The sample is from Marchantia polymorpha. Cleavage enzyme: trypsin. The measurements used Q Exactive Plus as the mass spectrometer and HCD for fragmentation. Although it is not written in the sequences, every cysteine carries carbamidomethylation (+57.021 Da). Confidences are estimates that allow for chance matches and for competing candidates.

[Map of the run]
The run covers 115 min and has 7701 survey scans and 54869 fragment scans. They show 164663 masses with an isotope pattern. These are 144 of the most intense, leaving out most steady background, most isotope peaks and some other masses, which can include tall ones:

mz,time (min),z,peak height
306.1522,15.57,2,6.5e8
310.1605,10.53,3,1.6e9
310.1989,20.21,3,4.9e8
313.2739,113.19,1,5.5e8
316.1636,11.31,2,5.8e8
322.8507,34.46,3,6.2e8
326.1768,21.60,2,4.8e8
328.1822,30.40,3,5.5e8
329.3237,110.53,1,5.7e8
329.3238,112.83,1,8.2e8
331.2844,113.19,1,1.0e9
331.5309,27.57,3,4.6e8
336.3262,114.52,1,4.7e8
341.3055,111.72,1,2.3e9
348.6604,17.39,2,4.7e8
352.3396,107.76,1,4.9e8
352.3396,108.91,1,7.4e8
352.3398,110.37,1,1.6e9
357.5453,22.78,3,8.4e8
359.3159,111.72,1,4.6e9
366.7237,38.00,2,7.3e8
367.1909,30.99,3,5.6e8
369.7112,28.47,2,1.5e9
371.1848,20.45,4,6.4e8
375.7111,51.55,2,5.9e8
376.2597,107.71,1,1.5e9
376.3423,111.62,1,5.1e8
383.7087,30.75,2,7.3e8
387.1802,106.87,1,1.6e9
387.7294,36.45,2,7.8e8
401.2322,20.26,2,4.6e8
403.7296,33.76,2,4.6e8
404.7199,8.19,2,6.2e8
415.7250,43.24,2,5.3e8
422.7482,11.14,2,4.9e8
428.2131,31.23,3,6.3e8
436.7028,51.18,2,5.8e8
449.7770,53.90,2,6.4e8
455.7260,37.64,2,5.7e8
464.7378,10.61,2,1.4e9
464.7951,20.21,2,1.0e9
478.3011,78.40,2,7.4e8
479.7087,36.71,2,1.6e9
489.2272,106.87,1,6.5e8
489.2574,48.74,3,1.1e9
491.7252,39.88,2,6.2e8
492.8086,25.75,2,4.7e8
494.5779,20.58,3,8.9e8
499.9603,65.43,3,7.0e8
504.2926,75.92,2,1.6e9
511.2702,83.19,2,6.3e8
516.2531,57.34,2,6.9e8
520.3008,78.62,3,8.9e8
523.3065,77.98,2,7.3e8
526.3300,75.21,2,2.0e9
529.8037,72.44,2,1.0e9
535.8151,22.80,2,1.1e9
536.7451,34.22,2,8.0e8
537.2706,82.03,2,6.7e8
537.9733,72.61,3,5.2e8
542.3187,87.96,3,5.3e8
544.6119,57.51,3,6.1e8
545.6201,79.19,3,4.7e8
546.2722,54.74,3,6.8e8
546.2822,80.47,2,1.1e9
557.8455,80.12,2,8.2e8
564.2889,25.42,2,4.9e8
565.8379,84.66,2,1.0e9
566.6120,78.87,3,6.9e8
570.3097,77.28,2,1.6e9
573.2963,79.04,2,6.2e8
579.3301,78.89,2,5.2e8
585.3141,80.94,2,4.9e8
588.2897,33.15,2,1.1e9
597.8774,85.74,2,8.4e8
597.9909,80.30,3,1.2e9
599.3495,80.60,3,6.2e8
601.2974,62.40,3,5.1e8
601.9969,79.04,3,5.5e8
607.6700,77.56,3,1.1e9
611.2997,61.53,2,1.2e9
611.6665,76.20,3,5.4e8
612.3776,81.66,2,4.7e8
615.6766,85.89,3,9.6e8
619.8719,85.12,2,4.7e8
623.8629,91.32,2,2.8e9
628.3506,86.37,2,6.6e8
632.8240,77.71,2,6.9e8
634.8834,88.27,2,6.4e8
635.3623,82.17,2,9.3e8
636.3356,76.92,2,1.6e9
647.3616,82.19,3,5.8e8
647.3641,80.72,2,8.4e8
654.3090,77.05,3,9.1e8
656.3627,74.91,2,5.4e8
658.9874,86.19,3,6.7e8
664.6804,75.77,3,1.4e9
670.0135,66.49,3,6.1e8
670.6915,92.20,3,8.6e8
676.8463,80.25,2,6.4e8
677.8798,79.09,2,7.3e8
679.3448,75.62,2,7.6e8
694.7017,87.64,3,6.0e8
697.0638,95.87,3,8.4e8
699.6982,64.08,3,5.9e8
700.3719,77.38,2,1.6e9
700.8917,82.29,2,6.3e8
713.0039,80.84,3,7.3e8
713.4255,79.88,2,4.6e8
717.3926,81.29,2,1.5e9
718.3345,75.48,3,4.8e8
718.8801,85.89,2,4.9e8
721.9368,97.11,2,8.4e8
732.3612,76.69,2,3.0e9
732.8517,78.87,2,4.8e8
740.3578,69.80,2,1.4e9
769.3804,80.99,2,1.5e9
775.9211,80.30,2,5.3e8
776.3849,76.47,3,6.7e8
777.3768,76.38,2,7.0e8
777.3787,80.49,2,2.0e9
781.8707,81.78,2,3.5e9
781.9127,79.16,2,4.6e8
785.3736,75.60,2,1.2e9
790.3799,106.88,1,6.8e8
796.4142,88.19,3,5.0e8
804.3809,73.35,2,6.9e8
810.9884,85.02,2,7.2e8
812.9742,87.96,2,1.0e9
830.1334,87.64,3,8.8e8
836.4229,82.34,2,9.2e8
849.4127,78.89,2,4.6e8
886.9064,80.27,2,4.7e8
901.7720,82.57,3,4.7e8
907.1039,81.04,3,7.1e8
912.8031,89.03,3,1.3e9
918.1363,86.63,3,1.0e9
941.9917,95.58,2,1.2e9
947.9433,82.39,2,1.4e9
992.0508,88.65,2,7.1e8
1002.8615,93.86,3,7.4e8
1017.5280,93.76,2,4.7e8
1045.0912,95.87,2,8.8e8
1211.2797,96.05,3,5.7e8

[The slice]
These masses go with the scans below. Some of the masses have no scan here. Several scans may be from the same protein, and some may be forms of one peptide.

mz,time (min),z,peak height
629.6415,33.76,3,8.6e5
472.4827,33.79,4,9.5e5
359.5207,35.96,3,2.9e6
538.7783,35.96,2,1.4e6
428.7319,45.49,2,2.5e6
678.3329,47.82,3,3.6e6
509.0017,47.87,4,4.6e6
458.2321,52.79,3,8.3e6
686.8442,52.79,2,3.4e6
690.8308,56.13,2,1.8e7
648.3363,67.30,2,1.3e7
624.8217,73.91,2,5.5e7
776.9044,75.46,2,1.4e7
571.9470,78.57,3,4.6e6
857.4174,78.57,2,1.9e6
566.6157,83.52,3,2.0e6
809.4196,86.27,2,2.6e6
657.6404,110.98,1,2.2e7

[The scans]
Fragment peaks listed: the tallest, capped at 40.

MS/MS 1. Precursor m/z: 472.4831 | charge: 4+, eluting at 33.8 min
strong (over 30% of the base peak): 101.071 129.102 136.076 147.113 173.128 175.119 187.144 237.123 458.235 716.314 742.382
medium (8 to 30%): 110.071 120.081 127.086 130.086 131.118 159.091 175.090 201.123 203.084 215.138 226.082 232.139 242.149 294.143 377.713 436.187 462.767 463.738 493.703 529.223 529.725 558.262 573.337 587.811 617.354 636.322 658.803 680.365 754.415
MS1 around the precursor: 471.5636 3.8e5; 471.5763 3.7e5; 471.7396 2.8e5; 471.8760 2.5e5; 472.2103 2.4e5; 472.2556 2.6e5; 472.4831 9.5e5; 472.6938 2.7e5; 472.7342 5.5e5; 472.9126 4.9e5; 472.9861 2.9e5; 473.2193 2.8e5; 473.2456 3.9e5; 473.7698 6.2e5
Call: TLLQDGADKDEKDPEGR
Assignment confidence: high
Alternatives: n/a
Source protein: Uncharacterized protein (AXG93_2767s1050, A0A176VXI4)
Fragment ions: 187.144 -> a_2 | 101.071 -> Imm-Q | 458.235 -> y_4 | 716.314 -> y_13²⁺ | 175.119 -> y_1 | 215.138 -> b_2 | 558.262 -> y_15³⁺ | 232.139 -> y_2 | 658.803 -> y_12²⁺

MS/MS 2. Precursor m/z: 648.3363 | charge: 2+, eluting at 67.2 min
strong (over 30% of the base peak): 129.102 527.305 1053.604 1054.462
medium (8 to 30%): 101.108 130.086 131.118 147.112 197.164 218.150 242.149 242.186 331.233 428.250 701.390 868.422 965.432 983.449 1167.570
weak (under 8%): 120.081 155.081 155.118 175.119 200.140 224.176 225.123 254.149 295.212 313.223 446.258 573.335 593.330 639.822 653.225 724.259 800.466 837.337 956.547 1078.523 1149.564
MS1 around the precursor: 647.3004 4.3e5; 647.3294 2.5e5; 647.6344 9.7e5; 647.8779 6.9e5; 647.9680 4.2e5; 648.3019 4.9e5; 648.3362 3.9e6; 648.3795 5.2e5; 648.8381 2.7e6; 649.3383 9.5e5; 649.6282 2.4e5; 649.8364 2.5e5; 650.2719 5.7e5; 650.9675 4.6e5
Call: EDNMYLAKLAK
Assignment confidence: moderate
Alternatives: n/a
Source protein: 14-3-3 domain-containing protein (AXG93_2467s1000, A0A176VMY6), if the peptide is right
Fragment ions: 129.102 -> y_1-H2O | 965.432 -> b_8 | 218.150 -> y_2 | 147.112 -> y_1 | 331.233 -> y_3 | 130.086 -> y_1-NH3 | 101.108 -> Imm-K | 313.223 -> y_3-H2O | 1149.564 -> b_10 | 1078.523 -> b_9 | 837.337 -> b_7 | 639.822 -> parent-NH3²⁺ | 200.140 -> y_2-H2O | 653.225 -> b_5

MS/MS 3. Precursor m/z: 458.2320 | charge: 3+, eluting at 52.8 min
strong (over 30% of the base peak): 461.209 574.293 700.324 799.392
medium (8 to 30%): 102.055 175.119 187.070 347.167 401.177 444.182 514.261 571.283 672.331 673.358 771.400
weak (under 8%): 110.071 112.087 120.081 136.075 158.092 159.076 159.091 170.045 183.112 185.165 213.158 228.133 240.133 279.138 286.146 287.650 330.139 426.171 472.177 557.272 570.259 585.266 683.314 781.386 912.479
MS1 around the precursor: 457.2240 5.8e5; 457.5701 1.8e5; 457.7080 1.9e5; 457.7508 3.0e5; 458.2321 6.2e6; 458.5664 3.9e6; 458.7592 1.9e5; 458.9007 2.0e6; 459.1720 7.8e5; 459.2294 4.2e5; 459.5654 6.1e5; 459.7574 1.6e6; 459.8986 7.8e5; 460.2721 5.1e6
Call: REDLGEVLNGDR
Assignment confidence: very high
Alternatives: n/a
Source protein: Transmembrane 9 superfamily member (AXG93_4343s1660, A0A176VWY3)
Fragment ions: 700.324 -> b_6 | 461.209 -> y_4 | 574.293 -> y_5 | 799.392 -> b_7 | 571.283 -> b_5 | 175.119 -> y_1 | 347.167 -> y_3 | 401.177 -> b_3 | 673.358 -> y_6 | 444.182 -> y_4-NH3 | 514.261 -> b_4 | 672.331 -> a_6 | 771.400 -> a_7 | 102.055 -> Imm-E | 187.070 -> int(GE) | 557.272 -> y_5-NH3 | 330.139 -> y_3-NH3 | 158.092 -> y_1-NH3 | 185.165 -> int(VL-CO) | 213.158 -> int(VL) | 112.087 -> Imm-R-NH3 | 287.650 -> y_5²⁺ | 912.479 -> b_8 | 781.386 -> b_7-H2O | 279.138 -> y_5-NH3²⁺ | 228.133 -> int(LN) | 159.076 -> int(GE-CO)

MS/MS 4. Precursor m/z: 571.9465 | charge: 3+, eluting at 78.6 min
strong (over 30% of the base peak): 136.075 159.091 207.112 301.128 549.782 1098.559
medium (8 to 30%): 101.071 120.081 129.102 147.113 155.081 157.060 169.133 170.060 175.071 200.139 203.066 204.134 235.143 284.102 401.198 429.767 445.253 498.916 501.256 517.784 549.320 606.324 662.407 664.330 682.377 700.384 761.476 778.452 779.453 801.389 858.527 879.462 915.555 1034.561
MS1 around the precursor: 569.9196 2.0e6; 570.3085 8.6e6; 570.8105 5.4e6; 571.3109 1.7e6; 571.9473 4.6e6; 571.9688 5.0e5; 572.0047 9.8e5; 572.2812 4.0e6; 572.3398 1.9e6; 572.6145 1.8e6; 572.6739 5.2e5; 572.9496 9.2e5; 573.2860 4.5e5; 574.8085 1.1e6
Call: SDWNIPSIHDVM[Oxidation]VGK
Assignment confidence: very high
Alternatives: n/a
Source protein: Chitin-binding type-1 domain-containing protein (AXG93_402s1110, A0A176WBW6)
Fragment ions: 549.782 -> y_10²⁺ | 159.091 -> Imm-W | 1098.559 -> y_10 | 301.128 -> int(WN) | 129.102 -> y_1-H2O | 203.066 -> b_2 | 517.784 -> y_10-CH4SO²⁺ | 147.113 -> y_1 | 175.071 -> a_2 | 801.389 -> y_7 | 606.324 -> y_11²⁺ | 664.330 -> y_6 | 1034.561 -> y_10-CH4SO | 204.134 -> y_2 | 401.198 -> y_7²⁺ | 501.256 -> y_9²⁺

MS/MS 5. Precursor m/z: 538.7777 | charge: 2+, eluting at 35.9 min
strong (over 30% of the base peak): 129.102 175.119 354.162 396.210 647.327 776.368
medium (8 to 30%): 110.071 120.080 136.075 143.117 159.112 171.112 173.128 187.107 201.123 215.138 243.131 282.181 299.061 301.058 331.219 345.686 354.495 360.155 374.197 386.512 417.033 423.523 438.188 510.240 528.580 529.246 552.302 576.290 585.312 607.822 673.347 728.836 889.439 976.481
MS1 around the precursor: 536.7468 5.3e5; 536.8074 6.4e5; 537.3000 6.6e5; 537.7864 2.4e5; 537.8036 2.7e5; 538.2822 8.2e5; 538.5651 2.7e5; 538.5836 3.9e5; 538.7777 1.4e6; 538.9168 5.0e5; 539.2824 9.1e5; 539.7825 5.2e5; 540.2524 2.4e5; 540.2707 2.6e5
Call: AVDTPFDRR
Assignment confidence: very high
Alternatives: n/a
Source protein: Transmembrane 9 superfamily member (AXG93_4343s1660, A0A176VWY3)
Fragment ions: 396.210 -> y_6²⁺ | 175.119 -> y_1 | 143.117 -> a_2 | 331.219 -> y_2 | 171.112 -> b_2 | 576.290 -> y_4-NH3 | 120.080 -> Imm-F | 345.686 -> y_5²⁺ | 360.155 -> int(PFD)

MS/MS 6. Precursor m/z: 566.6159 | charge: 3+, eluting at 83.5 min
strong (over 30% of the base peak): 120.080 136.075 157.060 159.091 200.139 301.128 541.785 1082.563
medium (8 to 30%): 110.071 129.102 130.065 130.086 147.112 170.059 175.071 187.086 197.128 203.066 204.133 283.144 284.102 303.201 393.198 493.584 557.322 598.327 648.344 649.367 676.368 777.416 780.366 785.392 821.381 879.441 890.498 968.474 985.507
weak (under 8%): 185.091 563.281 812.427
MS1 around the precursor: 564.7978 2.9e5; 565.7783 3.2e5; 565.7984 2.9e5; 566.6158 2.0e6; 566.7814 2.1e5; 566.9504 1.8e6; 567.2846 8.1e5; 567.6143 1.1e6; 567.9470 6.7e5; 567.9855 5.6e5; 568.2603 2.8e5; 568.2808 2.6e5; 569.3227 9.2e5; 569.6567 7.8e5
Against scan 4, this peptide measures about 15.99 Da lighter. Shared peaks include scan 4's b_2, y_1 and y_2. Moved by the same mass, divided by the ion's charge: that scan's y_7 to 785.392, y_7²⁺ to 393.198, y_10 to 1082.563, y_10²⁺ to 541.785, y_11²⁺ to 598.327.
Call: SDWNIPSIHDVMVGK
Assignment confidence: very high
Alternatives: n/a
Source protein: Chitin-binding type-1 domain-containing protein (AXG93_402s1110, A0A176WBW6)
Fragment ions: 159.091 -> Imm-W | 541.785 -> y_10²⁺ | 1082.563 -> y_10 | 301.128 -> int(WN) | 175.071 -> a_2 | 204.133 -> y_2 | 785.392 -> y_7 | 129.102 -> y_1-H2O | 147.112 -> y_1 | 203.066 -> b_2 | 598.327 -> y_11²⁺ | 110.071 -> Imm-H | 968.474 -> y_9-NH3 | 393.198 -> y_7²⁺ | 985.507 -> y_9 | 303.201 -> y_3 | 130.086 -> y_1-NH3 | 185.091 -> int(PS)

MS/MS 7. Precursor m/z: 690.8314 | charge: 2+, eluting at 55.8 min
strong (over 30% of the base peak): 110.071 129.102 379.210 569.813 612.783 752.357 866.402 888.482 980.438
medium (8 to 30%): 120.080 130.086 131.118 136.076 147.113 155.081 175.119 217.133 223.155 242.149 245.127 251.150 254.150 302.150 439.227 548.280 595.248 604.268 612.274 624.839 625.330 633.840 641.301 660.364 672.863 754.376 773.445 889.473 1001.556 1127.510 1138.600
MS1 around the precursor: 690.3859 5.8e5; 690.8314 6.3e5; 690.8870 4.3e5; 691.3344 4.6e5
Call: VGPFNNPSETYR
Assignment confidence: very high
Alternatives: n/a
Source protein: Transmembrane 9 superfamily member (AXG93_4343s1660, A0A176VWY3)
Fragment ions: 752.357 -> y_6 | 612.783 -> y_10²⁺ | 980.438 -> y_8 | 129.102 -> a_2 | 866.402 -> y_7 | 217.133 -> int(PF-CO) | 175.119 -> y_1 | 1127.510 -> y_9 | 120.080 -> Imm-F | 245.127 -> int(PF) | 641.301 -> y_11²⁺ | 155.081 -> int(GP) | 254.150 -> b_3 | 136.076 -> Imm-Y | 604.268 -> y_10-NH3²⁺ | 439.227 -> y_3 | 612.274 -> b_6-NH3 | 302.150 -> int(GPF)

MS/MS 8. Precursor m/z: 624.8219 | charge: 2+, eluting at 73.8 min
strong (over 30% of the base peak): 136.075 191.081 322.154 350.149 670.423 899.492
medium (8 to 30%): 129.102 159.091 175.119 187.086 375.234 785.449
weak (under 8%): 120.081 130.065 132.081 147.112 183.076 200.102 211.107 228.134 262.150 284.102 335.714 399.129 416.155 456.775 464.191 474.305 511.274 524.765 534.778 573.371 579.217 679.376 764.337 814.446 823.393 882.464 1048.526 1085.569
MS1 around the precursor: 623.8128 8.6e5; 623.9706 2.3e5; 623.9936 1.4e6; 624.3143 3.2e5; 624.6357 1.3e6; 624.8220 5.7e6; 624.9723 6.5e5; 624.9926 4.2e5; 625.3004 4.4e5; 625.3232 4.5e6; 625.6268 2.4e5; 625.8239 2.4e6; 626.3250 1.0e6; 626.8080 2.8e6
Call: YWNDPVVLSR
Assignment confidence: very high
Alternatives: n/a
Source protein: Uncharacterized protein (AXG93_2767s1050, A0A176VXI4)
Fragment ions: 670.423 -> y_6 | 899.492 -> y_8 | 136.075 -> Imm-Y | 322.154 -> a_2 | 350.149 -> b_2 | 785.449 -> y_7 | 159.091 -> Imm-W | 375.234 -> y_3 | 175.119 -> y_1 | 262.150 -> y_2 | 474.305 -> y_4 | 1085.569 -> y_9 | 882.464 -> y_8-NH3 | 579.217 -> b_4 | 416.155 -> int(WND) | 464.191 -> b_3 | 573.371 -> y_5 | 534.778 -> y_9-NH3²⁺ | 335.714 -> y_6²⁺

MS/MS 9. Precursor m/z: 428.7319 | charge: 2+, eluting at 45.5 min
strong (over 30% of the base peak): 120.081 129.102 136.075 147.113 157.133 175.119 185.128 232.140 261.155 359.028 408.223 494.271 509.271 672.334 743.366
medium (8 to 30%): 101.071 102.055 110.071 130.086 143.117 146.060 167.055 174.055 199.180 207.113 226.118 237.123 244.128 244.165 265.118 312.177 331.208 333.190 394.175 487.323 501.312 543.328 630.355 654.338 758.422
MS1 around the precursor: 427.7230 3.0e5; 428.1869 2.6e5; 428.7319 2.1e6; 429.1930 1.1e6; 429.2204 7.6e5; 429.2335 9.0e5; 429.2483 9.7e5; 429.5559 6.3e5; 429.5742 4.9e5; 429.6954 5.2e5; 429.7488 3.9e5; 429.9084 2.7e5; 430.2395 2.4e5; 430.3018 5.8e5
Call: LAYTFNK
Assignment confidence: very high
Alternatives: n/a
Source protein: RmlD-like substrate binding domain-containing protein (AXG93_2584s1120, A0A176VGF6)
Fragment ions: 157.133 -> a_2 | 136.075 -> Imm-Y | 129.102 -> y_1-H2O | 672.334 -> y_5 | 743.366 -> y_6 | 120.081 -> Imm-F | 185.128 -> b_2 | 261.155 -> y_2 | 408.223 -> y_3 | 509.271 -> y_4 | 147.113 -> y_1 | 130.086 -> y_1-NH3 | 244.128 -> y_2-NH3 | 265.118 -> int(YT) | 237.123 -> int(YT-CO)

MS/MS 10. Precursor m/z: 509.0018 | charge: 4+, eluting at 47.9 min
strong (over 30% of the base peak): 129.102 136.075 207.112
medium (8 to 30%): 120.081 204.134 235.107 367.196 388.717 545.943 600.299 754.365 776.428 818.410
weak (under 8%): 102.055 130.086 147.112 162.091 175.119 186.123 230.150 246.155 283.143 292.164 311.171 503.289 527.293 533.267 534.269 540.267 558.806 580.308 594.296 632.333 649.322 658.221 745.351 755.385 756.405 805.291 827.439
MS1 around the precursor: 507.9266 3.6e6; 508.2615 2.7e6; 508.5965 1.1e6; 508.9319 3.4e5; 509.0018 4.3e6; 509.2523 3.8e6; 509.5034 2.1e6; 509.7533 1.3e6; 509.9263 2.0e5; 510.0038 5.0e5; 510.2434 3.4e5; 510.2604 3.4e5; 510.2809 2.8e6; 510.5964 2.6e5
Call: SFYKEDEETKPVNVYGK
Assignment confidence: very high
Alternatives: n/a
Source protein: RmlD-like substrate binding domain-containing protein (AXG93_2584s1120, A0A176VGF6)
Fragment ions: 207.112 -> a_2 | 129.102 -> y_1-H2O | 136.075 -> Imm-Y | 776.428 -> y_7 | 120.081 -> Imm-F | 600.299 -> y_15³⁺ | 754.365 -> y_13²⁺ | 367.196 -> y_3 | 204.134 -> y_2 | 235.107 -> b_2 | 388.717 -> y_7²⁺ | 818.410 -> y_14²⁺ | 545.943 -> y_14³⁺ | 649.322 -> y_16³⁺ | 292.164 -> int(YK) | 147.112 -> y_1 | 632.333 -> y_11²⁺ | 230.150 -> int(TK) | 580.308 -> y_5 | 102.055 -> Imm-E | 186.123 -> y_2-H2O | 503.289 -> y_9²⁺ | 311.171 -> int(PVN) | 130.086 -> y_1-NH3 | 558.806 -> y_10-H2O²⁺

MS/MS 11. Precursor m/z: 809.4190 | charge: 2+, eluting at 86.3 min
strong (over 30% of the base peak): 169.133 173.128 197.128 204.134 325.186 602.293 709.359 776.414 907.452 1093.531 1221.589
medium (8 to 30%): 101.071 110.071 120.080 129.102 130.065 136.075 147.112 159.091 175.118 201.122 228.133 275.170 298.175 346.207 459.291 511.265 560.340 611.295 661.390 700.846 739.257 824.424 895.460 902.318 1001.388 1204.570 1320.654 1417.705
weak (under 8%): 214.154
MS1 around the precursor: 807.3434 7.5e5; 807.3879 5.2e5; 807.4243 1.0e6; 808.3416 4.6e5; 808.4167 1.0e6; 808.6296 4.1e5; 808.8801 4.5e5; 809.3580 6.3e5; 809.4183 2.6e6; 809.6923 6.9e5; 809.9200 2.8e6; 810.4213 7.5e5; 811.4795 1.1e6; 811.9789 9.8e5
Call: SLPVQWMDTTLAAGK
Assignment confidence: very high
Alternatives: n/a
Source protein: RmlD-like substrate binding domain-containing protein (AXG93_2584s1120, A0A176VGF6)
Fragment ions: 325.186 -> int(PVQ) | 169.133 -> int(PV-CO) | 1093.531 -> y_10 | 709.359 -> y_13²⁺ | 197.128 -> int(PV) | 173.128 -> a_2 | 907.452 -> y_9 | 1221.589 -> y_11 | 602.293 -> y_11-H2O²⁺ | 204.134 -> y_2 | 776.414 -> y_8 | 159.091 -> Imm-W | 275.170 -> y_3 | 346.207 -> y_4 | 1204.570 -> y_11-NH3 | 101.071 -> Imm-Q | 201.122 -> b_2 | 298.175 -> b_3 | 129.102 -> y_1-H2O | 661.390 -> y_7 | 511.265 -> int(PVQW) | 228.133 -> int(VQ) | 147.112 -> y_1 | 1417.705 -> y_13 | 1320.654 -> y_12 | 700.846 -> y_13-NH3²⁺ | 560.340 -> y_6 | 459.291 -> y_5 | 611.295 -> y_11²⁺

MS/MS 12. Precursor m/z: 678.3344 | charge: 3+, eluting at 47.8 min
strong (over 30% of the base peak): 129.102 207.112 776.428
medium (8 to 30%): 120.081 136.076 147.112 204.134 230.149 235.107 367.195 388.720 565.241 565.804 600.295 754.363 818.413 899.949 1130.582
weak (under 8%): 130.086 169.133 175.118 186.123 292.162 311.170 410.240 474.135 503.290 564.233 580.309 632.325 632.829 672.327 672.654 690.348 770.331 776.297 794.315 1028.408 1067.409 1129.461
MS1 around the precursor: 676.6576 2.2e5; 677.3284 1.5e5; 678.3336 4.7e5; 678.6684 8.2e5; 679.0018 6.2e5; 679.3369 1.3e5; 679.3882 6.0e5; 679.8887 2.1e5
Same neutral mass as scan 10, in a different charge state and at about the same time. Recurring here: that scan's y_5, y_7, y_7²⁺, y_9²⁺, y_11²⁺, y_13²⁺, y_14²⁺ and y_15³⁺.
Call: SFYKEDEETKPVNVYGK
Assignment confidence: very high
Alternatives: n/a
Source protein: RmlD-like substrate binding domain-containing protein (AXG93_2584s1120, A0A176VGF6)
Fragment ions: 129.102 -> y_1-H2O | 776.428 -> y_7 | 207.112 -> a_2 | 136.076 -> Imm-Y | 565.241 -> b_9²⁺ | 204.134 -> y_2 | 235.107 -> b_2 | 899.949 -> y_15²⁺ | 818.413 -> y_14²⁺ | 754.363 -> y_13²⁺ | 388.720 -> y_7²⁺ | 147.112 -> y_1 | 600.295 -> y_15³⁺ | 367.195 -> y_3 | 120.081 -> Imm-F | 230.149 -> int(TK) | 672.654 -> parent-NH3³⁺ | 130.086 -> y_1-NH3 | 770.331 -> b_6 | 311.170 -> int(PVN) | 503.290 -> y_9²⁺ | 186.123 -> y_2-H2O | 1028.408 -> b_8 | 410.240 -> int(PVNV) | 632.829 -> y_11²⁺ M+1 | 580.309 -> y_5 | 292.162 -> int(YK) | 632.325 -> y_11²⁺ | 1129.461 -> b_9 | 672.327 -> parent-H2O³⁺

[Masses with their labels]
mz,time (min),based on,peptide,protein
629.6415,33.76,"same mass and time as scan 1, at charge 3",TLLQDGADKDEKDPEGR,Uncharacterized protein (A0A176VXI4)
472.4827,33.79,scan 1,TLLQDGADKDEKDPEGR,Uncharacterized protein (A0A176VXI4)
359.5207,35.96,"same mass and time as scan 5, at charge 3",AVDTPFDRR,Transmembrane 9 superfamily member (A0A176VWY3)
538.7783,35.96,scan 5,AVDTPFDRR,Transmembrane 9 superfamily member (A0A176VWY3)
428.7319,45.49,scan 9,LAYTFNK,RmlD-like substrate binding domain-containing protein (A0A176VGF6)
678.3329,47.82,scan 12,SFYKEDEETKPVNVYGK,RmlD-like substrate binding domain-containing protein (A0A176VGF6)
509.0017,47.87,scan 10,SFYKEDEETKPVNVYGK,RmlD-like substrate binding domain-containing protein (A0A176VGF6)
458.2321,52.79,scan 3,REDLGEVLNGDR,Transmembrane 9 superfamily member (A0A176VWY3)
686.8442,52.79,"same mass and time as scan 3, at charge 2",REDLGEVLNGDR,Transmembrane 9 superfamily member (A0A176VWY3)
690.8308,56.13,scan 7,VGPFNNPSETYR,Transmembrane 9 superfamily member (A0A176VWY3)
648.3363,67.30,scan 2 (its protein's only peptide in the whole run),EDNMYLAKLAK (uncertain),"14-3-3 domain-containing protein (A0A176VMY6), if the peptide is right (rests on one peptide)"
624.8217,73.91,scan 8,YWNDPVVLSR,Uncharacterized protein (A0A176VXI4)
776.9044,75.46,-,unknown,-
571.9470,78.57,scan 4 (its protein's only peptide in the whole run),SDWNIPSIHDVM[Oxidation]VGK,Chitin-binding type-1 domain-containing protein (A0A176WBW6) (rests on one peptide)
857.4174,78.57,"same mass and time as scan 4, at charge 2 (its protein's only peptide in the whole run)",SDWNIPSIHDVM[Oxidation]VGK,Chitin-binding type-1 domain-containing protein (A0A176WBW6) (rests on one peptide)
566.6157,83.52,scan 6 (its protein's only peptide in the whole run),SDWNIPSIHDVMVGK,Chitin-binding type-1 domain-containing protein (A0A176WBW6) (rests on one peptide)
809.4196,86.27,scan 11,SLPVQWMDTTLAAGK,RmlD-like substrate binding domain-containing protein (A0A176VGF6)
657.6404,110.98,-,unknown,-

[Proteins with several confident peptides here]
- Scans 1 and 8: 2 peptides of Uncharacterized protein (AXG93_2767s1050, A0A176VXI4). These scans cover residues 179-188 and 240-256 of its 346 residues.
- Scans 3, 5 and 7: 3 peptides of Transmembrane 9 superfamily member (AXG93_4343s1660, A0A176VWY3). These scans cover residues 47-58, 74-85 and 199-207 of its 588 residues.
- Scans 9, 10, 11 and 12: 3 peptides of RmlD-like substrate binding domain-containing protein (AXG93_2584s1120, A0A176VGF6). These scans cover residues 35-41, 157-173 and 209-223 of its 341 residues.